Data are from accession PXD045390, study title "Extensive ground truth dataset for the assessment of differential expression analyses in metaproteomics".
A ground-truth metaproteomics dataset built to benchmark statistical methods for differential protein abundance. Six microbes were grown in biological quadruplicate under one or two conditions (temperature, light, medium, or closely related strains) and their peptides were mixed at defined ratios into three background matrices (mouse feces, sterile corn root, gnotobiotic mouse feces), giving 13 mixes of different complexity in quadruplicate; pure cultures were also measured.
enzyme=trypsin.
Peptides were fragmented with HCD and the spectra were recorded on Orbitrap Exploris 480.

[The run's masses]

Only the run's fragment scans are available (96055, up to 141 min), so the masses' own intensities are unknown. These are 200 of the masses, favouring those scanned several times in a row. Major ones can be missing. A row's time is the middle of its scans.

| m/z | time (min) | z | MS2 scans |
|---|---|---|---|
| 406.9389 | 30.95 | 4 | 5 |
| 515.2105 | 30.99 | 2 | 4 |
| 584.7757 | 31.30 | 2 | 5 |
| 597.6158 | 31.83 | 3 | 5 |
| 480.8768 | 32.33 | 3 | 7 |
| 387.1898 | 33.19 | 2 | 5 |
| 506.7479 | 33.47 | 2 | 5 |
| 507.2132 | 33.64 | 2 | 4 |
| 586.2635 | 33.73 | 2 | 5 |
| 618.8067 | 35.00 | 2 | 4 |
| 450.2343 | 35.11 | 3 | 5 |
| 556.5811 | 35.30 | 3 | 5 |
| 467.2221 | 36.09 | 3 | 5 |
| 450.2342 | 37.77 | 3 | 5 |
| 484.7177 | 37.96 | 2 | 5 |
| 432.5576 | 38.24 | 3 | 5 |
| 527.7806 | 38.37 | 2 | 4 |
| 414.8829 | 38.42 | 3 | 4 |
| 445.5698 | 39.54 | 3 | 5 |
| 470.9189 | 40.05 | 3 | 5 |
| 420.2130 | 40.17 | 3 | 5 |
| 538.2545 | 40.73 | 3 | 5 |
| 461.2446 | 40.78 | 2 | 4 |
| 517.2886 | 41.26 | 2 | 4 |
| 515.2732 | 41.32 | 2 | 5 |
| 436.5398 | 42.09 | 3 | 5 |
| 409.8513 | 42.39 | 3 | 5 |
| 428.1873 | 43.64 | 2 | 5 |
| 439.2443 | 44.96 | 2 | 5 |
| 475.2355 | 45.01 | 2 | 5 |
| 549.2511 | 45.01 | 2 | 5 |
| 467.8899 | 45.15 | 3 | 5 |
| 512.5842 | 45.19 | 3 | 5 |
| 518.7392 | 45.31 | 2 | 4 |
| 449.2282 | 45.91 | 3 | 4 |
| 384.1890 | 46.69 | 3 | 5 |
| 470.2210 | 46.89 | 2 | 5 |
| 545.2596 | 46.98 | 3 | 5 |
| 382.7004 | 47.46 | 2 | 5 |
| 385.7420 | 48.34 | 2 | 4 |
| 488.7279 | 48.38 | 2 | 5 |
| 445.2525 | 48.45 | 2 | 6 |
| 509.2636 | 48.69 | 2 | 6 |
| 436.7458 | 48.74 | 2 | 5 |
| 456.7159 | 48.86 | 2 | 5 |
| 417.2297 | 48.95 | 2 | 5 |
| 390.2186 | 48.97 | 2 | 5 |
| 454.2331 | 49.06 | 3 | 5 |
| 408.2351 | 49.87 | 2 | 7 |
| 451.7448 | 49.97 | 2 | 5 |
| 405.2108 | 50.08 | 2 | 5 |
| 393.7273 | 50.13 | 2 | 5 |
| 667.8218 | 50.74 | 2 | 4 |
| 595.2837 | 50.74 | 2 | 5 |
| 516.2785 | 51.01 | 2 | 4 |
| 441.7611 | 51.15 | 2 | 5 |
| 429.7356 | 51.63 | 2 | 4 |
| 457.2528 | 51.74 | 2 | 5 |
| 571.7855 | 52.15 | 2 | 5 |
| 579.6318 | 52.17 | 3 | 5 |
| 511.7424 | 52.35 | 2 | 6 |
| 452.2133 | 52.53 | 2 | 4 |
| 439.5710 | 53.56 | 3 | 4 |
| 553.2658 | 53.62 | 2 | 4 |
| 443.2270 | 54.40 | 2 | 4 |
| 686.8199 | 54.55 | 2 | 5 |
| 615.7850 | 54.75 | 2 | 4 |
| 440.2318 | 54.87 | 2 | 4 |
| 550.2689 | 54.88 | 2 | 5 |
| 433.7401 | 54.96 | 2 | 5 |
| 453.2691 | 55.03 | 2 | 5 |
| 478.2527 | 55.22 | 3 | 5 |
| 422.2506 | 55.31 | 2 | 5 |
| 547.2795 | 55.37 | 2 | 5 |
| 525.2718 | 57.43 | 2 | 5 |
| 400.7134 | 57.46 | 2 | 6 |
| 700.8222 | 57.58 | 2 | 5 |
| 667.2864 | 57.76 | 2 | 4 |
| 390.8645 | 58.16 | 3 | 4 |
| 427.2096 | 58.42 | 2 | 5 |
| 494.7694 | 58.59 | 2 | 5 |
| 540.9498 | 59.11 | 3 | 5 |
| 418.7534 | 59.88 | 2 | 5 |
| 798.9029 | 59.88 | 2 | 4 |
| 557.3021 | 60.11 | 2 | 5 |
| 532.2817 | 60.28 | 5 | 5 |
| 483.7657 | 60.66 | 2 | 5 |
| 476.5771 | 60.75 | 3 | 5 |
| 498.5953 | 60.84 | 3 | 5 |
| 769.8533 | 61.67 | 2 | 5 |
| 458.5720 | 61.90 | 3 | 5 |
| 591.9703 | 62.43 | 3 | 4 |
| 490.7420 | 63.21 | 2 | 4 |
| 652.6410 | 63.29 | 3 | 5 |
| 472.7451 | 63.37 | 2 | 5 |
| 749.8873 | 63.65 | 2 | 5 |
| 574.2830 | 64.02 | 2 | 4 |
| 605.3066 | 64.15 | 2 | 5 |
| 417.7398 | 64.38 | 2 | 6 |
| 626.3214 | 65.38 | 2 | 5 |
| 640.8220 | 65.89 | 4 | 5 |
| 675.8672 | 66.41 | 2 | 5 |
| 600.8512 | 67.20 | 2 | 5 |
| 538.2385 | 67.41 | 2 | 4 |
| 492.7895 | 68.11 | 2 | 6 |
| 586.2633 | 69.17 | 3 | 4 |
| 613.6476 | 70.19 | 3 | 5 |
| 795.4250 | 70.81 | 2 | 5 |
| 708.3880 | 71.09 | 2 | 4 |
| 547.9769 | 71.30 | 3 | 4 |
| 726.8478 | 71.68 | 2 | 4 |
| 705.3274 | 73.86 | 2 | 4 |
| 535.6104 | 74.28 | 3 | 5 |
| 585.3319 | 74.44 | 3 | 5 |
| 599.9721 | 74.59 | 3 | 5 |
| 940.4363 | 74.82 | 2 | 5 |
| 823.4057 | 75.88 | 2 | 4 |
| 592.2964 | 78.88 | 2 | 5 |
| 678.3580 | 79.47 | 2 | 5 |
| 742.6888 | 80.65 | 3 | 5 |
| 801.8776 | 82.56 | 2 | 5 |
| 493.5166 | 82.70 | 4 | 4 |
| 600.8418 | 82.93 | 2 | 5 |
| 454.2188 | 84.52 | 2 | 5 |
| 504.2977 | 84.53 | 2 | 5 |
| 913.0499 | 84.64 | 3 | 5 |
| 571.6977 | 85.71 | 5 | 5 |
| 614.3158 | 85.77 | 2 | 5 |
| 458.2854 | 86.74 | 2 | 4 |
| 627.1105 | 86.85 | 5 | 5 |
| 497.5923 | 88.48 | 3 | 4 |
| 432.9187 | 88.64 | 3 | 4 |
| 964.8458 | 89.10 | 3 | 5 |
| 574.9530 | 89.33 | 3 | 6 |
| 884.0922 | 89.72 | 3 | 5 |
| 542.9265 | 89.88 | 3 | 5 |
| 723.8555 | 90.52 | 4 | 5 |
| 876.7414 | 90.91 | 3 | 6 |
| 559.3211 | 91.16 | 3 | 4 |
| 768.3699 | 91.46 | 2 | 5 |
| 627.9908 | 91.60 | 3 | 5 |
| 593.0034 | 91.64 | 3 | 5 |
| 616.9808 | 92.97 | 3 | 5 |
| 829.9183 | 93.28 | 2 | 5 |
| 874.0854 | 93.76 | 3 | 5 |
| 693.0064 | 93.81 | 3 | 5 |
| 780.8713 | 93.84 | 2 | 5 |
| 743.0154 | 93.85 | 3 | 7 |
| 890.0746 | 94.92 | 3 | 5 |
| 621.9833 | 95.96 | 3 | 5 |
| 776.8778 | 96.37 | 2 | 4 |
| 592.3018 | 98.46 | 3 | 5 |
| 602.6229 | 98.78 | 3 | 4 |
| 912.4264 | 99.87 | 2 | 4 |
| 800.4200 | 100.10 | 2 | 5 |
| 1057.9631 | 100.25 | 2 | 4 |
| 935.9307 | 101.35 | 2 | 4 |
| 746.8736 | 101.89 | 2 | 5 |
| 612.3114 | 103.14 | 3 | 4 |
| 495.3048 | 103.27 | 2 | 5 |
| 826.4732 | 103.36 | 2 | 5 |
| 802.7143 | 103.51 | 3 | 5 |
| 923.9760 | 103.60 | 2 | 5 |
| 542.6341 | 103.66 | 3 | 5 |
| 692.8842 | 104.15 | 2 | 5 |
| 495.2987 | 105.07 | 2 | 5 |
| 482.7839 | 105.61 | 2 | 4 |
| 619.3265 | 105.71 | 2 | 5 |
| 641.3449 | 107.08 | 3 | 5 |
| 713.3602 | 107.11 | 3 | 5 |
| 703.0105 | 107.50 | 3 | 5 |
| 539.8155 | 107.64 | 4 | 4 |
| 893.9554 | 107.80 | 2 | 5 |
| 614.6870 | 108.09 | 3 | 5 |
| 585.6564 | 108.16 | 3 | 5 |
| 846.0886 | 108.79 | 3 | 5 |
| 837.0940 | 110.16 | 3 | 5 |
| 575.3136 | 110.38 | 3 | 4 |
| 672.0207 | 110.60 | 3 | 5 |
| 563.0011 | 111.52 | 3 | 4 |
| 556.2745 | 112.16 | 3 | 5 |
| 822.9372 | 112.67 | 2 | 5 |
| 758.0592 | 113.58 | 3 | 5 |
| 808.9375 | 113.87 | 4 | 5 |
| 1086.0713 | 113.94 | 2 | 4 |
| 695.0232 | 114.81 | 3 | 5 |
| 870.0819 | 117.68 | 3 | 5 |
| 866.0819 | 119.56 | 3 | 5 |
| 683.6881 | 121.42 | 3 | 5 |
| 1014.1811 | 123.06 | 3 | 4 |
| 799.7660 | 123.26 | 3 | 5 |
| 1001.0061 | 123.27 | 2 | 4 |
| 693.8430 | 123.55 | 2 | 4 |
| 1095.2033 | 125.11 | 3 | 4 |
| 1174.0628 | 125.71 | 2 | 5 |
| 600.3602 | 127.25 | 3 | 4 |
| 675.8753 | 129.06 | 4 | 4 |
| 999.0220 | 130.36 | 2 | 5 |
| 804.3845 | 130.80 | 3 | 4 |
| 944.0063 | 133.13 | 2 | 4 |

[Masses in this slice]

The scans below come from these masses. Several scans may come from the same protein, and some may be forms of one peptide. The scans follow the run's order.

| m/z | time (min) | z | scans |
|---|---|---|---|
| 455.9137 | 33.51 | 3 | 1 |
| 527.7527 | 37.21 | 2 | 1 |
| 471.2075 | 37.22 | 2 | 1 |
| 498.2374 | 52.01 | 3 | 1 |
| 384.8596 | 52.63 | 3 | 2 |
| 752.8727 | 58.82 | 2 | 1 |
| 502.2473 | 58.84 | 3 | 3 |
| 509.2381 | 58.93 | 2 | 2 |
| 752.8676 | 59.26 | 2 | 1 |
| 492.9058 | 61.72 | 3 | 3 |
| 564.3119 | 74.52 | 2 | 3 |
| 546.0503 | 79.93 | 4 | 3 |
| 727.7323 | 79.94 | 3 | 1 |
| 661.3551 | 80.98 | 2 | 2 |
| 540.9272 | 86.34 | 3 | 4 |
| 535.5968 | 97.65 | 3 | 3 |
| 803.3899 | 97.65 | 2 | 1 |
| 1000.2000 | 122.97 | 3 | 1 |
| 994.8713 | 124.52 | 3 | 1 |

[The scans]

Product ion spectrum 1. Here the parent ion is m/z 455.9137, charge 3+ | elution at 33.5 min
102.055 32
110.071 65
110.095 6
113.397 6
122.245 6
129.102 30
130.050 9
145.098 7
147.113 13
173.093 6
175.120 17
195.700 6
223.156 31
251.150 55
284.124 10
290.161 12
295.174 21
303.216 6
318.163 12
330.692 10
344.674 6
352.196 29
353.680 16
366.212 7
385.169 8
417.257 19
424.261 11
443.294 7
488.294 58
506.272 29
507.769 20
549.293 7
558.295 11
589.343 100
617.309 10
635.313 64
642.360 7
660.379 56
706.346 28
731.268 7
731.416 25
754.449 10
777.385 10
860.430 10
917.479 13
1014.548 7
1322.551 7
Leading candidate: HLTPGEAATANKR
Est. probability: 0.99
From: 4-deoxy-L-threo-5-hexosulose-uronate ketol-isomerase (kduI, Q1M5K6, Rhizobium johnstonii)
Identified fragments: y1 +R at 175.120 | y2 +K at 303.216 | y3 +N at 417.257 | y4 +A at 488.294 | y5 +T at 589.343 | y5^2 at 295.174 | y6 +A at 660.379 | y6^2 at 330.692 | y7 +A at 731.416 | y7^2 at 366.212 | y9 +GE at 917.479 | y10^2 +P at 507.769 | y11^2 +T at 558.295 | b2 +HL at 251.150 | b3 +T at 352.196 | b5 +PG at 506.272 | b6 +E at 635.313 | b6^2 at 318.163 | b7 +A at 706.346 | b7^2 at 353.680 | b8 +A at 777.385 | y6-18 at 642.360 | y11-18^2 at 549.293 | b6-18 at 617.309 | b7-18^2 at 344.674 | b9-18 at 860.430 | a2 at 223.156 | AT-28 internal at 145.098 | AT internal at 173.093 | PGE internal at 284.124 | TPGE internal at 385.169 | immonium E at 102.055 | immonium H at 110.071

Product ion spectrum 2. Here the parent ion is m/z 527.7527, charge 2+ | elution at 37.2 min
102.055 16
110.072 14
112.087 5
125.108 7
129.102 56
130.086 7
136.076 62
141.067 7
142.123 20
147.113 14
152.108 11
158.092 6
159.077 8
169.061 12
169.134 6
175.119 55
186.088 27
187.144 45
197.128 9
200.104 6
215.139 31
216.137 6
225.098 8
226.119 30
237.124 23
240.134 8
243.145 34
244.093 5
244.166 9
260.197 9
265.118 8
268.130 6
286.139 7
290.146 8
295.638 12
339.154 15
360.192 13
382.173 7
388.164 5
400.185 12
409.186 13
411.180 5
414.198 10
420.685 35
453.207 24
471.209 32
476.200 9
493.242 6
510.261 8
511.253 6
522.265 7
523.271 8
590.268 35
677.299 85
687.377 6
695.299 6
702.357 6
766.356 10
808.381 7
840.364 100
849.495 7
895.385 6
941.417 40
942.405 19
Leading candidate: LTYSHYDR
Est. probability: 0.99
From: 4-deoxy-L-threo-5-hexosulose-uronate ketol-isomerase (kduI, Q1M5K6, Rhizobium johnstonii)
Identified fragments: y1 +R at 175.119 | y2 +D at 290.146 | y3 +Y at 453.207 | y4 +H at 590.268 | y4^2 at 295.638 | y5 +S at 677.299 | y5^2 at 339.154 | y6 +Y at 840.364 | y6^2 at 420.685 | y7 +T at 941.417 | y7^2 at 471.209 | b2 +LT at 215.139 | y1-17 at 158.092 | b2-18 at 197.128 | b3-18 at 360.192 | a2 at 187.144 | SH internal at 225.098 | TY-28 internal at 237.124 | TY internal at 265.118 | YSH internal at 388.164 | immonium H at 110.072 | immonium R-17 at 112.087 | immonium Y at 136.076

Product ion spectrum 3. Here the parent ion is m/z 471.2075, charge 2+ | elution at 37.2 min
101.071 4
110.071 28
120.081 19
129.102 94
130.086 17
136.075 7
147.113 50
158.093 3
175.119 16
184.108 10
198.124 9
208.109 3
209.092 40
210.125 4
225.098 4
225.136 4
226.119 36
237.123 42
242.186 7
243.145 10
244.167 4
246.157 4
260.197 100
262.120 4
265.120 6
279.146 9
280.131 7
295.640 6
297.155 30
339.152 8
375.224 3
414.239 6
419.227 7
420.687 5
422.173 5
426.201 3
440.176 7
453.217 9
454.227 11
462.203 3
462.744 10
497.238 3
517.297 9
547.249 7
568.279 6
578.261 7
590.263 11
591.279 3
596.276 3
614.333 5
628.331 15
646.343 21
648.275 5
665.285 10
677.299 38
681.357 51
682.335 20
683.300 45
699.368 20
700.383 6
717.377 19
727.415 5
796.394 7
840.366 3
Compared with scan 2, this peptide measures about 113.09 Da lighter. Shared peaks include scan 2's y1, y3, y4, y4^2, y5, y5^2, y6 and y6^2.
Leading candidate: TYSHYDR
Est. probability: 0.75
From: 4-deoxy-L-threo-5-hexosulose-uronate ketol-isomerase (kduI, Q1M5K6, Rhizobium johnstonii), if the peptide is right
Identified fragments: y1 +R at 175.119 | y3 +YD at 453.217 | y4 +H at 590.263 | y4^2 at 295.640 | y5 +S at 677.299 | y5^2 at 339.152 | y6 +Y at 840.366 | y6^2 at 420.687 | b2 +TY at 265.120 | y1-17 at 158.093 | a2 at 237.123 | parent-18^2 at 462.203 | immonium H at 110.071 | immonium Y at 136.075

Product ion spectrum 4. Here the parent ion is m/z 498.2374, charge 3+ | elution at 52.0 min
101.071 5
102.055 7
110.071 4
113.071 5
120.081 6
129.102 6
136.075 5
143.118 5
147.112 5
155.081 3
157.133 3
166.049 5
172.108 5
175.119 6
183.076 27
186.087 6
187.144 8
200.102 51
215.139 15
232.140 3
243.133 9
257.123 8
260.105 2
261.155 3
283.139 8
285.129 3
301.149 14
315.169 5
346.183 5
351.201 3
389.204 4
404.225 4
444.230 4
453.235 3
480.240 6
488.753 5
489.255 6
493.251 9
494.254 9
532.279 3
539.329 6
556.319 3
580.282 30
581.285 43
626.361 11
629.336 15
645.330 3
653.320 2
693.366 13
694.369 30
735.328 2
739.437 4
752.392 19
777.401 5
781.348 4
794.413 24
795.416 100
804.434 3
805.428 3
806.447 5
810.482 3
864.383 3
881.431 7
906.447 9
Leading candidate: VFHFM[+15.9949]GEPQQTR
Est. probability: 0.90
From: 4-deoxy-L-threo-5-hexosulose-uronate ketol-isomerase (kduI, Q1M5K6, Rhizobium johnstonii)
Identified fragments: y1 +R at 175.119 | y3 +QT at 404.225 | y4 +Q at 532.279 | y5 +P at 629.336 | y5^2 at 315.169 | b6 at 735.328 | immonium Q at 101.071 | immonium E at 102.055 | immonium H at 110.071 | immonium F at 120.081
Probable second peptide in the scan: AQTLSFNGR, charge 2, m/z 497.26; its peaks: b2 at 200.102 | y2 at 232.140 | b3 at 301.149 | y3 at 346.183 | y4 at 493.251 | y5 at 580.282 | y6 at 693.366 | y7 at 794.413

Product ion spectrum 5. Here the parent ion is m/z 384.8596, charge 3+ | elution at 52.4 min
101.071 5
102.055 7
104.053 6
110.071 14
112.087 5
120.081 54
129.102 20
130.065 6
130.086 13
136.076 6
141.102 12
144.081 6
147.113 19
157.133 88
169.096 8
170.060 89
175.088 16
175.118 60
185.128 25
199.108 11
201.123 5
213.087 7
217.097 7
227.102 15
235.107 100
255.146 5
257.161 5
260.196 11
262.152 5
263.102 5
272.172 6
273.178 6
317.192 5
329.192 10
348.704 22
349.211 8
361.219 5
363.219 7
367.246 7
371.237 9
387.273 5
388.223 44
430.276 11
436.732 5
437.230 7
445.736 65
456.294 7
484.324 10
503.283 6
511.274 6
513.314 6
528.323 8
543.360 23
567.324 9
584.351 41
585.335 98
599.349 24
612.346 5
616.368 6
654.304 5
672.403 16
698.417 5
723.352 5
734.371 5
Leading candidate: DFDTETLRR
Est. probability: 0.65
From: 4-deoxy-L-threo-5-hexosulose-uronate ketol-isomerase (kduI, Q1M5K6, Rhizobium johnstonii), if the peptide is right
Identified fragments: y1 +R at 175.118 | y4^2 +TLR at 273.178 | y6^2 +TE at 388.223 | y7^2 +D at 445.736 | b2 +DF at 263.102 | y4-17 at 528.323 | y7-18^2 at 436.732 | a2 at 235.107 | TLR internal at 371.237 | immonium E at 102.055 | immonium R-17 at 112.087 | immonium F at 120.081

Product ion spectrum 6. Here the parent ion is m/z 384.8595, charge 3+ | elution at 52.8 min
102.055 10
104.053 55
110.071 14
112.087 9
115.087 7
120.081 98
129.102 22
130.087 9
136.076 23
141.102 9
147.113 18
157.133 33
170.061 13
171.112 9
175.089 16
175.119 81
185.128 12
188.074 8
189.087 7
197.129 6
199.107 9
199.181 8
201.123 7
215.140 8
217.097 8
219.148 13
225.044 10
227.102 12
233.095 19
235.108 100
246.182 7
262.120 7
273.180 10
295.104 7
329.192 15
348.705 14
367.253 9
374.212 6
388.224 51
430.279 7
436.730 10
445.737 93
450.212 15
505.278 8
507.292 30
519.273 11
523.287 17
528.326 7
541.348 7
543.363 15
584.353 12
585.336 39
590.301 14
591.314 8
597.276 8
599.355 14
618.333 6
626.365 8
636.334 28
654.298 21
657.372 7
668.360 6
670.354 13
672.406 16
Leading candidate: DFDTETLRR
Est. probability: 0.90
From: 4-deoxy-L-threo-5-hexosulose-uronate ketol-isomerase (kduI, Q1M5K6, Rhizobium johnstonii)
Identified fragments: y1 +R at 175.119 | y4^2 +TLR at 273.180 | y6^2 +TE at 388.224 | y7^2 +D at 445.737 | y8^2 +F at 519.273 | y4-17 at 528.326 | y5-17 at 657.372 | y7-18^2 at 436.730 | a2 at 235.108 | TL-18 internal at 197.129 | TL internal at 215.140 | immonium E at 102.055 | immonium R-17 at 112.087 | immonium F at 120.081

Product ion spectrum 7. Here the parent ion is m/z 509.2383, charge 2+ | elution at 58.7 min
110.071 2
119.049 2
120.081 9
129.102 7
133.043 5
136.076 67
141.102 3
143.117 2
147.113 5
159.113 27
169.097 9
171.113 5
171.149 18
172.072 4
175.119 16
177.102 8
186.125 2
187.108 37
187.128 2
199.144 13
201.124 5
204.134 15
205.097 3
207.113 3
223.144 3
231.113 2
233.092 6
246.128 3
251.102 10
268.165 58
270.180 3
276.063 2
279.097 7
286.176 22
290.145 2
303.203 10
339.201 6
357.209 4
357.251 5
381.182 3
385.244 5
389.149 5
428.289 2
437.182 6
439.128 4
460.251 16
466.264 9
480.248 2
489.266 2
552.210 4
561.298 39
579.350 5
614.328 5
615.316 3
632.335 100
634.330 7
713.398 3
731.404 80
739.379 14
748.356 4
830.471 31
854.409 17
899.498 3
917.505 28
Leading candidate: YDC[+57.0215]LYVGK
Est. probability: 0.99
From: 4-deoxy-L-threo-5-hexosulose-uronate ketol-isomerase (kduI, Q1M5K6, Rhizobium johnstonii)
Identified fragments: y1 +K at 147.113 | y2 +G at 204.134 | y3 +V at 303.203 | y4 +Y at 466.264 | y5 +L at 579.350 | y6 +C[+57.0215] at 739.379 | y7 +D at 854.409 | b2 +YD at 279.097 | b3 +C[+57.0215] at 439.128 | b4 +L at 552.210 | y1-18 at 129.102 | y2-18 at 186.125 | y2-17 at 187.108 | y3-17 at 286.176 | a2 at 251.102 | DC[+57.0215]L internal at 389.149 | C[+57.0215]LY internal at 437.182 | immonium C(cam) at 133.043 | immonium Y at 136.076
Probable second peptide in the scan: VSVVATGIDR, charge 2, m/z 508.79; its peaks: y1 at 175.119 | y2 at 290.145 | b4 at 385.244 | y4 at 460.251 | y5 at 561.298 | y6 at 632.335 | y7 at 731.404 | y8 at 830.471 | y9 at 917.505

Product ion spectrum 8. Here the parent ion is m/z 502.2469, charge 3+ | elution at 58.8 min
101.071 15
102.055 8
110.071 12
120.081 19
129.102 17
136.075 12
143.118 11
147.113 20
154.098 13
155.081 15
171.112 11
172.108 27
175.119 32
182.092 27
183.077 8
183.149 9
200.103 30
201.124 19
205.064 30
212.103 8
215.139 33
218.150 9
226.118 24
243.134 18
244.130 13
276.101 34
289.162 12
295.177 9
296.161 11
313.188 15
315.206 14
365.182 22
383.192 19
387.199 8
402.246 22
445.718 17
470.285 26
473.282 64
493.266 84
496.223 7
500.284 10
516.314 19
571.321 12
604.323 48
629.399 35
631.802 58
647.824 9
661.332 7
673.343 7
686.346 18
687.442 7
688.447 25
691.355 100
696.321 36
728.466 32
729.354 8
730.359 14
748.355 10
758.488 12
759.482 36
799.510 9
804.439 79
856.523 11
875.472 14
Leading candidate: DIRFESADAANPAK
Est. probability: 0.90
From: 4-deoxy-L-threo-5-hexosulose-uronate ketol-isomerase (kduI, Q1M5K6, Rhizobium johnstonii)
Identified fragments: y1 +K at 147.113 | y2 +A at 218.150 | y3 +P at 315.206 | y5 +AN at 500.284 | y6 +A at 571.321 | y7 +D at 686.346 | b5 at 661.332 | y1-18 at 129.102 | b6-18 at 730.359 | a2 at 201.124 | immonium E at 102.055 | immonium F at 120.081
Probable second peptide in the scan: QALSMAINR, charge 2, m/z 502.27; its peaks: y1 at 175.119 | b2 at 200.103 | y2 at 289.162 | b3 at 313.188 | y3 at 402.246 | y4 at 473.282 | y5 at 604.323 | y6 at 691.355 | y7 at 804.439

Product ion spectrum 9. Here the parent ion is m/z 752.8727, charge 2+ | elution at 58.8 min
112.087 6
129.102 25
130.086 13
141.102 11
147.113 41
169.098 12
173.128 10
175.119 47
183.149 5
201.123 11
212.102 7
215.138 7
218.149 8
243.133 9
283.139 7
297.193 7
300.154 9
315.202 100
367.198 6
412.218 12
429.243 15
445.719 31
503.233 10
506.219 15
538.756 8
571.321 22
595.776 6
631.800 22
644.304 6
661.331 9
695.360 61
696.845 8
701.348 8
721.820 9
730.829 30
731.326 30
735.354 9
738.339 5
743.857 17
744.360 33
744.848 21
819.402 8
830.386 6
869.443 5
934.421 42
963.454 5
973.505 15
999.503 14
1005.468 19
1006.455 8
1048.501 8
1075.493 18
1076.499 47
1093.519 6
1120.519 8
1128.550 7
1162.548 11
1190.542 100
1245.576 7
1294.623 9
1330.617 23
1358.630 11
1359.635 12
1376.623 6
The same neutral mass as scan 8, in a different charge state and at about the same time. Recurring here: that scan's b5, y1, y2, y3 and y6.
Leading candidate: DIRFESADAANPAK
Est. probability: 0.99
From: 4-deoxy-L-threo-5-hexosulose-uronate ketol-isomerase (kduI, Q1M5K6, Rhizobium johnstonii)
Identified fragments: y1 +K at 147.113 | y2 +A at 218.149 | y3 +P at 315.202 | y4 +N at 429.243 | y6 +AA at 571.321 | y11 at 1120.519 | y13^2 +IR at 695.360 | b5 at 661.331 | b7 +SA at 819.402 | b8 +D at 934.421 | b9 +A at 1005.468 | b9^2 at 503.233 | b10 +A at 1076.499 | b10^2 at 538.756 | b11 +N at 1190.542 | b11^2 at 595.776 | b12^2 +P at 644.304 | b13 +A at 1358.630 | y1-18 at 129.102 | y1-17 at 130.086 | y3-18 at 297.193 | y4-17 at 412.218 | b6-17 at 731.326 | a2 at 201.123 | a10 at 1048.501 | a11 at 1162.548 | parent-18^2 at 743.857 | parent-17^2 at 744.360 | PA-28 internal at 141.102 | PA internal at 169.098 | NP internal at 212.102 | ANP internal at 283.139 | immonium R-17 at 112.087 | b13 iso1 at 1359.635

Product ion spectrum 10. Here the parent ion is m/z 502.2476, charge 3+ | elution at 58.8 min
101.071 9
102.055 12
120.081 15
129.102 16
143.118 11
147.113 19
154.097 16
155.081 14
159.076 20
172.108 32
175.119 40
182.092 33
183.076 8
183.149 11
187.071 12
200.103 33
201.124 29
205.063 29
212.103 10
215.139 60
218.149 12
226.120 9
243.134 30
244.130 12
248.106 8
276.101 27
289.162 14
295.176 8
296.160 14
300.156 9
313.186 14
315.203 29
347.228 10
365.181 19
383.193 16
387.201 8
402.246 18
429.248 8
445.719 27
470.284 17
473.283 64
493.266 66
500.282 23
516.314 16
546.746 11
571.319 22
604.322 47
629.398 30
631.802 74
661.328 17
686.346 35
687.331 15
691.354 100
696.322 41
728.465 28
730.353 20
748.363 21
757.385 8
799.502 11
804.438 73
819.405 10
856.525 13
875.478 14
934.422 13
Same precursor as scan 8 and at about the same time. Shared peaks include scan 8's b5, y1, y2, y3, y5, y6 and y7.
Leading candidate: DIRFESADAANPAK
Est. probability: 0.90
From: 4-deoxy-L-threo-5-hexosulose-uronate ketol-isomerase (kduI, Q1M5K6, Rhizobium johnstonii)
Identified fragments: y1 +K at 147.113 | y2 +A at 218.149 | y3 +P at 315.203 | y4 +N at 429.248 | y5 +A at 500.282 | y6 +A at 571.319 | y7 +D at 686.346 | y8 +A at 757.385 | b5 at 661.328 | b6 +S at 748.363 | b7 +A at 819.405 | b8 +D at 934.422 | y1-18 at 129.102 | b6-18 at 730.353 | a2 at 201.124 | immonium E at 102.055 | immonium F at 120.081
Probable second peptide in the scan: QALSMAINR, charge 2, m/z 502.27; its peaks: y1 at 175.119 | b2 at 200.103 | y2 at 289.162 | b3 at 313.186 | y3 at 402.246 | y4 at 473.283 | y5 at 604.322 | y6 at 691.354 | y7 at 804.438 | y8 at 875.478

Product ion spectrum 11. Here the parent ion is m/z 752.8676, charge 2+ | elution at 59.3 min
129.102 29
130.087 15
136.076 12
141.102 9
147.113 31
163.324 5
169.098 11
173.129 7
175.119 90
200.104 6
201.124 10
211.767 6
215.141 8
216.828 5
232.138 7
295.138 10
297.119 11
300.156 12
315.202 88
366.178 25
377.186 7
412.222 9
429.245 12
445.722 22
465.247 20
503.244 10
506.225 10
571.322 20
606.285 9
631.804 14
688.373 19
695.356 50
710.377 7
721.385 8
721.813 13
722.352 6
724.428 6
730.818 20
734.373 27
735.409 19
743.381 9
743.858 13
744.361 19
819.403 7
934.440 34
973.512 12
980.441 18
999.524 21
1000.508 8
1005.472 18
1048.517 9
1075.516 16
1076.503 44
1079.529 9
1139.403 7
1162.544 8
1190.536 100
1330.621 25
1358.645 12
The same neutral mass as scan 10, in a different charge state and at about the same time. Shared peaks include that scan's b7, b8, y1, y3, y4 and y6.
Leading candidate: DIRFESADAANPAK
Est. probability: 0.90
From: 4-deoxy-L-threo-5-hexosulose-uronate ketol-isomerase (kduI, Q1M5K6, Rhizobium johnstonii)
Identified fragments: y1 +K at 147.113 | y3 +PA at 315.202 | y4 +N at 429.245 | y6 +AA at 571.322 | y13^2 at 695.356 | b7 at 819.403 | b8 +D at 934.440 | b9 +A at 1005.472 | b9^2 at 503.244 | b10 +A at 1076.503 | b11 +N at 1190.536 | b13 +PA at 1358.645 | y1-18 at 129.102 | y1-17 at 130.087 | y4-17 at 412.222 | a2 at 201.124 | parent-18^2 at 743.858 | parent-17^2 at 744.361 | PA-28 internal at 141.102 | PA internal at 169.098

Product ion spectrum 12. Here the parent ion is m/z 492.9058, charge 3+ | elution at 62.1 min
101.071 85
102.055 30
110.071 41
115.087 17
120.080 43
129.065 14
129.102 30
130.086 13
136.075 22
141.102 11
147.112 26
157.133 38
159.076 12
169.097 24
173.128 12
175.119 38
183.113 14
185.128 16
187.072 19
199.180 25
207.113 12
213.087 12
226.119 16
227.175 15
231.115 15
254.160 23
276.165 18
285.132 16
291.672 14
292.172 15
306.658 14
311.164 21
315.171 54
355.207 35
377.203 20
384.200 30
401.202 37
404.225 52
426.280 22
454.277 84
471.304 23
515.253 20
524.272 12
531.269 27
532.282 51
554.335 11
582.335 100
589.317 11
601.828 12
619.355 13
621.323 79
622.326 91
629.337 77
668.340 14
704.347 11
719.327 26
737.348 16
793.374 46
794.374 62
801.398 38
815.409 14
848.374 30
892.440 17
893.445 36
Relative to scan 4, the neutral mass is about 15.99 Da lighter. Shared peaks include scan 4's y1, y3, y4, y5 and y5^2. Shifted by that mass: scan 4's b6 to 719.327.
Leading candidate: VFHFMGEPQQTR
Est. probability: 0.99
From: 4-deoxy-L-threo-5-hexosulose-uronate ketol-isomerase (kduI, Q1M5K6, Rhizobium johnstonii)
Identified fragments: y1 +R at 175.119 | y2 +T at 276.165 | y3 +Q at 404.225 | y4 +Q at 532.282 | y5 +P at 629.337 | y5^2 at 315.171 | y7 +GE at 815.409 | b3 +VFH at 384.200 | b4 +F at 531.269 | b6 +MG at 719.327 | b7 +E at 848.374 | y4-17 at 515.253 | y5-17^2 at 306.658 | immonium Q at 101.071 | immonium E at 102.055 | immonium H at 110.071 | immonium F at 120.080
Probable second peptide in the scan: RPTVQVGDPFTEK, charge 3, m/z 491.93; its peaks: y1 at 147.112 | b2 at 254.160 | b3 at 355.207 | y3 at 377.203 | b4 at 454.277 | y4 at 524.272 | b5 at 582.335 | y5 at 621.323 | y7 at 793.374 | y8 at 892.440

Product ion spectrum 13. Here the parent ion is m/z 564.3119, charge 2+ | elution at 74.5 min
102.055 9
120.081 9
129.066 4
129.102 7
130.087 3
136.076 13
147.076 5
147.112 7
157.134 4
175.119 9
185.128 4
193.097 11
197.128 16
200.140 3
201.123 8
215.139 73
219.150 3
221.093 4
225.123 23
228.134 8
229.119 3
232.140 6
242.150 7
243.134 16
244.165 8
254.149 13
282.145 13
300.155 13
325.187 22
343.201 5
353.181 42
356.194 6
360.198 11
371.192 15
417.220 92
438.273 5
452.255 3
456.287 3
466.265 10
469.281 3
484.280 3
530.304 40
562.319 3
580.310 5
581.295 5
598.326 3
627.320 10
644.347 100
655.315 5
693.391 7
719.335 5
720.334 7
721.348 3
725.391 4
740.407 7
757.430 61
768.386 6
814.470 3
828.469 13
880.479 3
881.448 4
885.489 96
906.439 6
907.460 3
Leading candidate: ELGALNIGGAGR
Est. probability: 0.99
From: 4-deoxy-L-threo-5-hexosulose-uronate ketol-isomerase (kduI, Q1M5K6, Rhizobium johnstonii)
Identified fragments: y1 +R at 175.119 | y2 +G at 232.140 | y4 +GA at 360.198 | y5 +G at 417.220 | y6 +I at 530.304 | y7 +N at 644.347 | y8 +L at 757.430 | y9 +A at 828.469 | y10 +G at 885.489 | b2 +EL at 243.134 | b3 +G at 300.155 | b4 +A at 371.192 | b5 +L at 484.280 | y7-17 at 627.320 | y8-17 at 740.407 | b2-18 at 225.123 | b3-18 at 282.145 | b4-18 at 353.181 | b5-18 at 466.265 | b6-18 at 580.310 | b6-17 at 581.295 | b7-18 at 693.391 | a1 at 102.055 | a2 at 215.139 | GA internal at 129.066 | AL-28 internal at 157.134 | AL internal at 185.128 | LN-28 internal at 200.140 | LN internal at 228.134 | LGA internal at 242.150 | GALN internal at 356.194

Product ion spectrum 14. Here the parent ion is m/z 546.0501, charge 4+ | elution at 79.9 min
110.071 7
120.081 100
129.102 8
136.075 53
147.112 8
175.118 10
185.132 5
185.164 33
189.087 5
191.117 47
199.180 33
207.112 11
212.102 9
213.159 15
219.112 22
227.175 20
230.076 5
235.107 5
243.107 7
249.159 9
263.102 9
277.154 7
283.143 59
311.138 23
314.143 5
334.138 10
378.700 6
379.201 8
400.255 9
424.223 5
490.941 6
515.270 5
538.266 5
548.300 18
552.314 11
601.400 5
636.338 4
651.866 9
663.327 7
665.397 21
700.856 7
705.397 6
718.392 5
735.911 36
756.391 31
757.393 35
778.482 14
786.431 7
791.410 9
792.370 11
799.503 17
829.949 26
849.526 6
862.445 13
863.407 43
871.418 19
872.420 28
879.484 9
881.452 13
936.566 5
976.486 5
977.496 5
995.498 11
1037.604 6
Leading candidate: FYLVSTPAHQTHPTVLLTR
Est. probability: 0.99
From: 4-deoxy-L-threo-5-hexosulose-uronate ketol-isomerase (kduI, Q1M5K6, Rhizobium johnstonii)
Identified fragments: y1 +R at 175.118 | y5 at 601.400 | y7 +PT at 799.503 | y7^2 at 400.255 | y8 +H at 936.566 | y9 +T at 1037.604 | y11^2 +HQ at 651.866 | y13^2 +PA at 735.911 | y13^3 at 490.941 | y14^2 +T at 786.431 | y15^2 +S at 829.949 | y16^2 +V at 879.484 | b2 +FY at 311.138 | b3 +L at 424.223 | a2 at 283.143 | immonium H at 110.071 | immonium F at 120.081 | immonium Y at 136.075
Probable second peptide in the scan: AGNALLTIYR, charge 2, m/z 546.32; its peaks: b3 at 243.107 | b4 at 314.143 | y4 at 552.314 | y5 at 665.397 | y6 at 778.482

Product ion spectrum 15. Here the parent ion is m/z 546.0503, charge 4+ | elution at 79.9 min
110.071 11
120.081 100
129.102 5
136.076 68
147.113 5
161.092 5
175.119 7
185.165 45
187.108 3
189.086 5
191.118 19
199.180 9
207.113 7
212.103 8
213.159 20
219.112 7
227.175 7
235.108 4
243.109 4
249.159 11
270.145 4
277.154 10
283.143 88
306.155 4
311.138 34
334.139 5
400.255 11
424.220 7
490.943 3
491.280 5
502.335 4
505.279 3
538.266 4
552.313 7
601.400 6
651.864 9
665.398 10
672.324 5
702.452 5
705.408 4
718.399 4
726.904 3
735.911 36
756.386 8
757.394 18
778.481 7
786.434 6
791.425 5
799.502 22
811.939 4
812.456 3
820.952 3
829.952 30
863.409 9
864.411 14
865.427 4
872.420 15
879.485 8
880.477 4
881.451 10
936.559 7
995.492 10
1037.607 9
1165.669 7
Same precursor as scan 14 and at about the same time. Recurring here: scan 14's y8, y9, y11^2, y13^2, y13^3, y14^2, y15^2 and y16^2.
Leading candidate: FYLVSTPAHQTHPTVLLTR
Est. probability: 0.99
From: 4-deoxy-L-threo-5-hexosulose-uronate ketol-isomerase (kduI, Q1M5K6, Rhizobium johnstonii)
Identified fragments: y1 +R at 175.119 | y4 +LLT at 502.335 | y5 +V at 601.400 | y6 +T at 702.452 | y7 +P at 799.502 | y7^2 at 400.255 | y8 +H at 936.559 | y9 +T at 1037.607 | y10 +Q at 1165.669 | y11^2 +H at 651.864 | y13^2 +PA at 735.911 | y13^3 at 490.943 | y14^2 +T at 786.434 | y15^2 +S at 829.952 | y16^2 +V at 879.485 | b2 +FY at 311.138 | b3 +L at 424.220 | y13-18^2 at 726.904 | y15-18^2 at 820.952 | b4-18 at 505.279 | a2 at 283.143 | ST-28 internal at 161.092 | LV-28 internal at 185.165 | VS internal at 187.108 | ST internal at 189.086 | LL-28 internal at 199.180 | LV internal at 213.159 | LL internal at 227.175 | YL-28 internal at 249.159 | TPA internal at 270.145 | YL internal at 277.154 | PAH internal at 306.155 | PAHQTH internal at 672.324 | immonium H at 110.071 | immonium F at 120.081 | immonium Y at 136.076 | y13^3 iso1 at 491.280
Probable second peptide in the scan: AGNALLTIYR, charge 2, m/z 546.32; its peaks: b3 at 243.109 | y4 at 552.313 | y5 at 665.398 | y6 at 778.481

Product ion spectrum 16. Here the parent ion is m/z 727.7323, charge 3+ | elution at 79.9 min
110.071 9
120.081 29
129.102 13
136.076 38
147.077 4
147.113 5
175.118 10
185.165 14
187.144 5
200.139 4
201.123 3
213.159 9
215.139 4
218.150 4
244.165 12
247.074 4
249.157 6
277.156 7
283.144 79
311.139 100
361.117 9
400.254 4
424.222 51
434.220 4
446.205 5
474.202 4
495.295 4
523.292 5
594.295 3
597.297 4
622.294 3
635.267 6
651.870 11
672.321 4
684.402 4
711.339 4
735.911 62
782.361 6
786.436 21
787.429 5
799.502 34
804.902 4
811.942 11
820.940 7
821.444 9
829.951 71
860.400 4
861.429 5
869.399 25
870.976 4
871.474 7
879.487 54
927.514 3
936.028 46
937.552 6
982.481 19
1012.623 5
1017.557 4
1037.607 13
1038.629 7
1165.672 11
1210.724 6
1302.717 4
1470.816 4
The same neutral mass as scan 15, in a different charge state and at about the same time. The peaks in common include that scan's y7^2, y9, y10, y11^2, y13^2, y14^2, y15^2 and y16^2.
Leading candidate: FYLVSTPAHQTHPTVLLTR
Est. probability: 0.99
From: 4-deoxy-L-threo-5-hexosulose-uronate ketol-isomerase (kduI, Q1M5K6, Rhizobium johnstonii)
Identified fragments: y1 +R at 175.118 | y7 at 799.502 | y7^2 at 400.254 | y9 +TH at 1037.607 | y10 +Q at 1165.672 | y11 +H at 1302.717 | y11^2 at 651.870 | y13 +PA at 1470.816 | y13^2 at 735.911 | y14^2 +T at 786.436 | y15^2 +S at 829.951 | y16^2 +V at 879.487 | y17^2 +L at 936.028 | y18^2 +Y at 1017.557 | b2 +FY at 311.139 | b3 +L at 424.222 | b4 +V at 523.292 | y15-18^2 at 820.940 | y15-17^2 at 821.444 | y16-17^2 at 870.976 | y17-17^2 at 927.514 | a2 at 283.144 | a4 at 495.295 | LV-28 internal at 185.165 | LT-28 internal at 187.144 | TV internal at 201.123 | LV internal at 213.159 | LT internal at 215.139 | YL-28 internal at 249.157 | YL internal at 277.156 | PAHQTH internal at 672.321 | immonium H at 110.071 | immonium F at 120.081 | immonium Y at 136.076 | y16-17^2 iso1 at 871.474
Probable second peptide in the scan: MDNLLSANYTDAK, charge 2, m/z 728.34; its peaks: y1 at 147.113 | y2 at 218.150 | b2 at 247.074 | b3 at 361.117 | b4 at 474.202 | y8 at 869.399 | y9 at 982.481

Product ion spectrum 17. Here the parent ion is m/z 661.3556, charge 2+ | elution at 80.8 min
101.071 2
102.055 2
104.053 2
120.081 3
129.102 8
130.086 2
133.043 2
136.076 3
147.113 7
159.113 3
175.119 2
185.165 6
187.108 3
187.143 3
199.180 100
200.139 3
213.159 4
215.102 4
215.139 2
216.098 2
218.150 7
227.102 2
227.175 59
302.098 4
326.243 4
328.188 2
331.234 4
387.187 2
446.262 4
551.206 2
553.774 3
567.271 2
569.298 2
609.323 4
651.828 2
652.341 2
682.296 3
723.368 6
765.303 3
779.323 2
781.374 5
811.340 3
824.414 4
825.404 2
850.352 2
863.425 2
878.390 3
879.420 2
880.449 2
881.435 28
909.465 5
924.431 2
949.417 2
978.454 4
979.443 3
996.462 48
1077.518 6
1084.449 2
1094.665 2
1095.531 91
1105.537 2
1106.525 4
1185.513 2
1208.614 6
Leading candidate: IIVDGTNYDLAK
Est. probability: 0.99
From: 4-deoxy-L-threo-5-hexosulose-uronate ketol-isomerase (kduI, Q1M5K6, Rhizobium johnstonii)
Identified fragments: y1 +K at 147.113 | y2 +A at 218.150 | y3 +L at 331.234 | y4 +D at 446.262 | y5 +Y at 609.323 | y6 +N at 723.368 | y7 +T at 824.414 | y8 +G at 881.435 | y9 +D at 996.462 | y10 +V at 1095.531 | y11 +I at 1208.614 | b2 +II at 227.175 | b3 +V at 326.243 | y1-18 at 129.102 | y1-17 at 130.086 | y2-18 at 200.139 | y8-18 at 863.425 | y9-18 at 978.454 | y9-17 at 979.443 | y10-18 at 1077.518 | a2 at 199.180 | parent-18^2 at 652.341 | IV-28 internal at 185.165 | VD-28 internal at 187.108 | IV internal at 213.159 | VD internal at 215.102 | TN internal at 216.098 | IVD internal at 328.188 | immonium Y at 136.076

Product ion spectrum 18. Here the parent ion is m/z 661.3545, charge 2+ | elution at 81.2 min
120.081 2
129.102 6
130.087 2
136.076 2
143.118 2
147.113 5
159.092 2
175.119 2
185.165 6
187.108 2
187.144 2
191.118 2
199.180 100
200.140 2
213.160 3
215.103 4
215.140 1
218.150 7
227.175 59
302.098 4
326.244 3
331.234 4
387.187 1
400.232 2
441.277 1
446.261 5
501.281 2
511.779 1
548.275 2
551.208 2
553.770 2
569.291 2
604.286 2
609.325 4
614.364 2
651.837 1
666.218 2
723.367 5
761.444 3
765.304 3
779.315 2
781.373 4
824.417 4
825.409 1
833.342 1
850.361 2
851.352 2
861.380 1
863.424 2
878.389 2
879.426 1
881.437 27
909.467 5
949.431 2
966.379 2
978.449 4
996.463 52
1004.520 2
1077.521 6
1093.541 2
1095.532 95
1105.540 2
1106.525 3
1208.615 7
The same precursor as scan 17 and at about the same time. The peaks in common include scan 17's y4, y5, y6, y7, y8, y9, y10 and y11.
Leading candidate: IIVDGTNYDLAK
Est. probability: 0.99
From: 4-deoxy-L-threo-5-hexosulose-uronate ketol-isomerase (kduI, Q1M5K6, Rhizobium johnstonii)
Identified fragments: y1 +K at 147.113 | y2 +A at 218.150 | y3 +L at 331.234 | y4 +D at 446.261 | y5 +Y at 609.325 | y6 +N at 723.367 | y7 +T at 824.417 | y8 +G at 881.437 | y9 +D at 996.463 | y10 +V at 1095.532 | y10^2 at 548.275 | y11 +I at 1208.615 | b2 +II at 227.175 | b3 +V at 326.244 | y1-18 at 129.102 | y1-17 at 130.087 | y2-18 at 200.140 | y8-18 at 863.424 | y9-18 at 978.449 | y10-18 at 1077.521 | a2 at 199.180 | IV-28 internal at 185.165 | VD-28 internal at 187.108 | IV internal at 213.160 | VD internal at 215.103 | immonium Y at 136.076

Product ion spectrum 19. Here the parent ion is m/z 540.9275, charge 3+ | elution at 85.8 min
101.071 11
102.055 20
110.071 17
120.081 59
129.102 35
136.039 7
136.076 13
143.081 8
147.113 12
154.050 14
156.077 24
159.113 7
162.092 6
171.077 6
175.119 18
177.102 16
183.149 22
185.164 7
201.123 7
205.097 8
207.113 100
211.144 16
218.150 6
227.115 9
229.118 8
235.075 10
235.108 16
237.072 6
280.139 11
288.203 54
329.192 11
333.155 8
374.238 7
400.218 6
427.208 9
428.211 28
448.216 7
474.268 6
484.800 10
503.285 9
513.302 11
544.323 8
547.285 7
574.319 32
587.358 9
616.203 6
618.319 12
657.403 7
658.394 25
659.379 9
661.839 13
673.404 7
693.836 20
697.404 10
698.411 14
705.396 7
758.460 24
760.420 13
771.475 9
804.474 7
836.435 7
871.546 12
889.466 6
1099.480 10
Leading candidate: SFTDM[+15.9949]DHIAIADLR
Est. probability: 0.99
From: 4-deoxy-L-threo-5-hexosulose-uronate ketol-isomerase (kduI, Q1M5K6, Rhizobium johnstonii)
Identified fragments: y1 +R at 175.119 | y2 +L at 288.203 | y4 +AD at 474.268 | y5 +I at 587.358 | y6 +A at 658.394 | y7 +I at 771.475 | y12^2 at 693.836 | b2 +SF at 235.108 | y9-18^2 at 503.285 | y12-64^2 at 661.839 | a2 at 207.113 | immonium H at 110.071 | immonium F at 120.081
Probable second peptide in the scan: GFQVETAESVAEGVAK, charge 3, m/z 541.28; its peaks: y1 at 147.113 | b2 at 205.097 | y2 at 218.150 | b3 at 333.155 | y4 at 374.238 | y6 at 574.319 | y8 at 760.420 | y9 at 889.466

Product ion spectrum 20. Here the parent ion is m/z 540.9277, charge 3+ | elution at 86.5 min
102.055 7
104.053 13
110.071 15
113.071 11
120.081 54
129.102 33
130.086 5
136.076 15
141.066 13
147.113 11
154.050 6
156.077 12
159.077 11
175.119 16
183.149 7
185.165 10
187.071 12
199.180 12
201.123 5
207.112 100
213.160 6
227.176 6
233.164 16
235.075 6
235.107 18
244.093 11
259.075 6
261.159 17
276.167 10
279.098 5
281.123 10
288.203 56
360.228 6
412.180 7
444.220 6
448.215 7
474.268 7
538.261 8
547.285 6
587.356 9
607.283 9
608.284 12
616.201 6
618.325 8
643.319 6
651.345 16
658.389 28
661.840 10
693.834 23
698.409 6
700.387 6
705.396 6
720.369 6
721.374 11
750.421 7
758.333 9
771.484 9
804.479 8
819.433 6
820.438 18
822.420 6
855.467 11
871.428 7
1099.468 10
The same precursor as scan 19. The peaks in common include scan 19's b2, y1, y2, y4, y5, y6, y7 and y12^2.
Leading candidate: SFTDM[+15.9949]DHIAIADLR
Est. probability: 0.99
From: 4-deoxy-L-threo-5-hexosulose-uronate ketol-isomerase (kduI, Q1M5K6, Rhizobium johnstonii)
Identified fragments: y1 +R at 175.119 | y2 +L at 288.203 | y4 +AD at 474.268 | y5 +I at 587.356 | y6 +A at 658.389 | y7 +I at 771.484 | y11^2 at 643.319 | y12^2 +T at 693.834 | b2 +SF at 235.107 | y12-64^2 at 661.840 | a2 at 207.112 | AD-28 internal at 159.077 | AD internal at 187.071 | immonium M at 104.053 | immonium H at 110.071 | immonium F at 120.081

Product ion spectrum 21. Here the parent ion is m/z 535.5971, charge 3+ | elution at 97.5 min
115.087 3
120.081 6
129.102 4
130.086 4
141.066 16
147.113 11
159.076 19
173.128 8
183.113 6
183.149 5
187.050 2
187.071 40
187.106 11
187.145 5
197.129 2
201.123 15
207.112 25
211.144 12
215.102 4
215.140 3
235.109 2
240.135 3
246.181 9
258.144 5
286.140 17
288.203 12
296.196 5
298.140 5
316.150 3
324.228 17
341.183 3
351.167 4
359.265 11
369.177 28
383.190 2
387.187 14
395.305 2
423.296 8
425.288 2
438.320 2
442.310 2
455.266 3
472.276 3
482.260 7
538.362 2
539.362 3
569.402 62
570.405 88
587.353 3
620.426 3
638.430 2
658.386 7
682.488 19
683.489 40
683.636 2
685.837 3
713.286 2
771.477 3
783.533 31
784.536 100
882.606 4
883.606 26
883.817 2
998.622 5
Relative to scan 19, this peptide measures about 15.99 Da lighter. The peaks in common include that scan's b2, y2, y5, y6 and y7. Shifted by that mass, divided by the ion's charge: scan 19's y12^2 to 685.837.
Leading candidate: SFTDMDHIAIADLR
Est. probability: 0.90
From: 4-deoxy-L-threo-5-hexosulose-uronate ketol-isomerase (kduI, Q1M5K6, Rhizobium johnstonii)
Identified fragments: y2 +LR at 288.203 | y5 +IAD at 587.353 | y6 +A at 658.386 | y7 +I at 771.477 | y12^2 at 685.837 | b2 +SF at 235.109 | a2 at 207.112 | immonium F at 120.081

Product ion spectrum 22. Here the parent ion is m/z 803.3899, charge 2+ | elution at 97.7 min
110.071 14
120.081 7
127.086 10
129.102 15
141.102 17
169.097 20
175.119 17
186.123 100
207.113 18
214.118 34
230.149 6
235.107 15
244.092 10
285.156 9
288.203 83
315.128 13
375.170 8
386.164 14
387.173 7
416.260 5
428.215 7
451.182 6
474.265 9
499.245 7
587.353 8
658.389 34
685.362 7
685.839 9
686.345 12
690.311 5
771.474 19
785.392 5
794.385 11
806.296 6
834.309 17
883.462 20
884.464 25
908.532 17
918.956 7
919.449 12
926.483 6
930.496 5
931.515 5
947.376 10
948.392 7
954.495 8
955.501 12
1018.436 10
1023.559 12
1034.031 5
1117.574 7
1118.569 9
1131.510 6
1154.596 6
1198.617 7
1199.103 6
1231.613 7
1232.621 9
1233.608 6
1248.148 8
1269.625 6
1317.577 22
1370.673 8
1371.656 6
Leading candidate: SFTDMDHIAIADLR via the M+1 peak
Est. probability: 0.99
From: 4-deoxy-L-threo-5-hexosulose-uronate ketol-isomerase (kduI, Q1M5K6, Rhizobium johnstonii)
Identified fragments: y1 +R at 175.119 | y2 +L at 288.203 | y4 +AD at 474.265 | y5 +I at 587.353 | y6 +A at 658.389 | y7 +I at 771.474 | y8 +H at 908.532 | y9 +D at 1023.559 | y10 +M at 1154.596 | y11 +D at 1269.625 | y12 +T at 1370.673 | y12^2 at 685.839 | b2 +SF at 235.107 | b4 +TD at 451.182 | b7 +MDH at 834.309 | b9 +IA at 1018.436 | b10 +I at 1131.510 | b12 +AD at 1317.577 | a2 at 207.113 | immonium H at 110.071 | immonium F at 120.081 | y12^2 iso1 at 686.345

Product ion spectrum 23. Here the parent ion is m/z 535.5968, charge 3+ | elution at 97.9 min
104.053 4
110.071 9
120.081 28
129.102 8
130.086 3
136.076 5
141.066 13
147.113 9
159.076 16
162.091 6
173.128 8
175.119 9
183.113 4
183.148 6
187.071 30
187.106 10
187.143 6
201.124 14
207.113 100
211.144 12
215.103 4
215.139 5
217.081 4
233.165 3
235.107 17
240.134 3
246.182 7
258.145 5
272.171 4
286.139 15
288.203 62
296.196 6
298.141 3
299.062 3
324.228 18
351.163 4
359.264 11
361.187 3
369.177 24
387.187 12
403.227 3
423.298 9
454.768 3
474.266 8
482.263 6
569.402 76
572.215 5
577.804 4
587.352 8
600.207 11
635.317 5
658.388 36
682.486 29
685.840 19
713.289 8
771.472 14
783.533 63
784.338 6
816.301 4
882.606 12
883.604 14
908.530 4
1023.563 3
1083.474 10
Same precursor as scan 21 and at about the same time. Shared peaks include that scan's b2, y2, y5, y6, y7 and y12^2.
Leading candidate: SFTDMDHIAIADLR
Est. probability: 0.99
From: 4-deoxy-L-threo-5-hexosulose-uronate ketol-isomerase (kduI, Q1M5K6, Rhizobium johnstonii)
Identified fragments: y1 +R at 175.119 | y2 +L at 288.203 | y3 +D at 403.227 | y4 +A at 474.266 | y5 +I at 587.352 | y6 +A at 658.388 | y7 +I at 771.472 | y8 +H at 908.530 | y8^2 at 454.768 | y9 +D at 1023.563 | y10^2 +M at 577.804 | y11^2 +D at 635.317 | y12^2 +T at 685.840 | b2 +SF at 235.107 | b7-18 at 816.301 | a2 at 207.113 | immonium M at 104.053 | immonium H at 110.071 | immonium F at 120.081

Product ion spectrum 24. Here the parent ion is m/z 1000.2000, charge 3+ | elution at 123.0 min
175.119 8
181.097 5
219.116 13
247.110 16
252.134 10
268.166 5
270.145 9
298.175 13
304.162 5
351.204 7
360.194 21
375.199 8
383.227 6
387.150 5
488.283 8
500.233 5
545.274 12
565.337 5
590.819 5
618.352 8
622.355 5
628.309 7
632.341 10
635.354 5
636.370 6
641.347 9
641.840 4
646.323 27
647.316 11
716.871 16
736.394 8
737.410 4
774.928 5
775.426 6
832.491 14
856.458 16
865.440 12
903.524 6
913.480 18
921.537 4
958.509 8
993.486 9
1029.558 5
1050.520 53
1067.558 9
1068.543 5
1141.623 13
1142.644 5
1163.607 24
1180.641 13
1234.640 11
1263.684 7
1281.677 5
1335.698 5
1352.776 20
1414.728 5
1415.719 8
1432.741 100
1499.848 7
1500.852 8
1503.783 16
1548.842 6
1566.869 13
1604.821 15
Leading candidate: M[+15.9949]VIGGATPLGPGLTLTAPTAIGQETFLAER
Est. probability: 0.65
Other contenders: M[+15.9949]VIGGATPIGPGLTLTAPTAIGQETFLAER, 0.30
From: 4-deoxy-L-threo-5-hexosulose-uronate ketol-isomerase (kduI, Q1M5K6, Rhizobium johnstonii)
Identified fragments for the leading candidate: y1 +R at 175.119 | y2 +E at 304.162 | y3 +A at 375.199 | y4 +L at 488.283 | y5 +F at 635.354 | y6 +T at 736.394 | y7 +E at 865.440 | y8 +Q at 993.486 | y9 +G at 1050.520 | y10 +I at 1163.607 | y11 +A at 1234.640 | y12 +T at 1335.698 | y13 +P at 1432.741 | y13^2 at 716.871 | y14 +A at 1503.783 | y15 +T at 1604.821 | b2 +M[+15.9949]V at 247.110 | b3 +I at 360.194 | b6 +GGA at 545.274 | b7 +T at 646.323 | b9 +PL at 856.458 | b10 +G at 913.480 | b12 +PG at 1067.558 | b13 +L at 1180.641 | b14 +T at 1281.677 | b17 +LTA at 1566.869 | y13-18 at 1414.728 | y13-17 at 1415.719 | b7-18 at 628.309 | b14-18 at 1263.684 | b17-18 at 1548.842 | a2 at 219.116 | ATP-18 internal at 252.134 | PLG internal at 268.166 | ATP internal at 270.145 | ATPL internal at 383.227

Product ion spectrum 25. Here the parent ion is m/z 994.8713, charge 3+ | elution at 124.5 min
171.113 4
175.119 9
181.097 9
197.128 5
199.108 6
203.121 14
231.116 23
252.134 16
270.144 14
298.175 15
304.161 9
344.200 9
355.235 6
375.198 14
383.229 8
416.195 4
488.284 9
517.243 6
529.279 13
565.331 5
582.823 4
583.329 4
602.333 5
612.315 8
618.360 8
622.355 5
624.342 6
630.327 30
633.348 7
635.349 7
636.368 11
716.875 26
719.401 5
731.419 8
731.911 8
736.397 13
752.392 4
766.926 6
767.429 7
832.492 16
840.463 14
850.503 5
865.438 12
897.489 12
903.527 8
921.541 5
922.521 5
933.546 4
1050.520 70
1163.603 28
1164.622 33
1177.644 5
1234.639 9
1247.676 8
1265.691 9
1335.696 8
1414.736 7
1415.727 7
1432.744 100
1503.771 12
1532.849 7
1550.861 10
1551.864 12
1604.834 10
Leading candidate: MVIGGATPLGPGLTLTAPTAIGQETFLAER
Est. probability: 0.65
Other contenders: MVIGGATPIGPGLTLTAPTAIGQETFLAER, 0.30
From: 4-deoxy-L-threo-5-hexosulose-uronate ketol-isomerase (kduI, Q1M5K6, Rhizobium johnstonii)
Identified fragments for the leading candidate: y1 +R at 175.119 | y2 +E at 304.161 | y3 +A at 375.198 | y4 +L at 488.284 | y5 +F at 635.349 | y6 +T at 736.397 | y7 +E at 865.438 | y9 +GQ at 1050.520 | y10 +I at 1163.603 | y11 +A at 1234.639 | y12 +T at 1335.696 | y13 +P at 1432.744 | y13^2 at 716.875 | y14 +A at 1503.771 | y14^2 at 752.392 | y15 +T at 1604.834 | b2 +MV at 231.116 | b3 +I at 344.200 | b6 +GGA at 529.279 | b7 +T at 630.327 | b9 +PL at 840.463 | b10 +G at 897.489 | b14 at 1265.691 | b17 +LTA at 1550.861 | y13-18 at 1414.736 | b7-18 at 612.315 | b14-18 at 1247.676 | b17-18 at 1532.849 | a2 at 203.121 | a7 at 602.333 | IG internal at 171.113 | TP-18 internal at 181.097 | TP internal at 199.108 | ATP-18 internal at 252.134 | ATP internal at 270.144 | ATPL internal at 383.229 | y13-18 iso1 at 1415.727 | b17 iso1 at 1551.864

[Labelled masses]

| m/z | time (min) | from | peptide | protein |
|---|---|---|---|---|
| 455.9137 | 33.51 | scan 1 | HLTPGEAATANKR | kduI |
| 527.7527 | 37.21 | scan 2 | LTYSHYDR | kduI |
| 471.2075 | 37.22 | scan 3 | TYSHYDR (uncertain) | kduI, if the peptide is right |
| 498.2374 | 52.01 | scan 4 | VFHFM[+15.9949]GEPQQTR | kduI |
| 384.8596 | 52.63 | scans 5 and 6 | DFDTETLRR | kduI |
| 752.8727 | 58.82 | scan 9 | DIRFESADAANPAK | kduI |
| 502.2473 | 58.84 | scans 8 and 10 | DIRFESADAANPAK | kduI |
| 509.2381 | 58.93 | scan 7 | YDC[+57.0215]LYVGK | kduI |
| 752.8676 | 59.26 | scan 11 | DIRFESADAANPAK | kduI |
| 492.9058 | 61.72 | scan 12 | VFHFMGEPQQTR | kduI |
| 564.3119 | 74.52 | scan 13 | ELGALNIGGAGR | kduI |
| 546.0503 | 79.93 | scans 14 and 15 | FYLVSTPAHQTHPTVLLTR | kduI |
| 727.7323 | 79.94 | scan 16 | FYLVSTPAHQTHPTVLLTR | kduI |
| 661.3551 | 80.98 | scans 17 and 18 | IIVDGTNYDLAK | kduI |
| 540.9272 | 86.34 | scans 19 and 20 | SFTDM[+15.9949]DHIAIADLR | kduI |
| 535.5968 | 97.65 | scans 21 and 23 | SFTDMDHIAIADLR | kduI |
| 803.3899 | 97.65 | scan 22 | SFTDMDHIAIADLR via the M+1 peak | kduI |
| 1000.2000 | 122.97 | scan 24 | M[+15.9949]VIGGATPLGPGLTLTAPTAIGQETFLAER (I or L uncertain) | kduI |
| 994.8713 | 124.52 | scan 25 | MVIGGATPLGPGLTLTAPTAIGQETFLAER (I or L uncertain) | kduI |

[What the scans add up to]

- Scans 1, 2, 4, 6, 7, 8, 9, 10, 11, 12, 13, 14, 15, 16, 17, 18, 19, 20, 21, 22, 23, 24 and 25: 11 peptides of 4-deoxy-L-threo-5-hexosulose-uronate ketol-isomerase (kduI, Q1M5K6, Rhizobium johnstonii). These scans cover residues 16-24, 39-108, 112-144, 149-161, 216-227 and 265-278 of its 278 residues. Scans 3 and 5 may belong here too.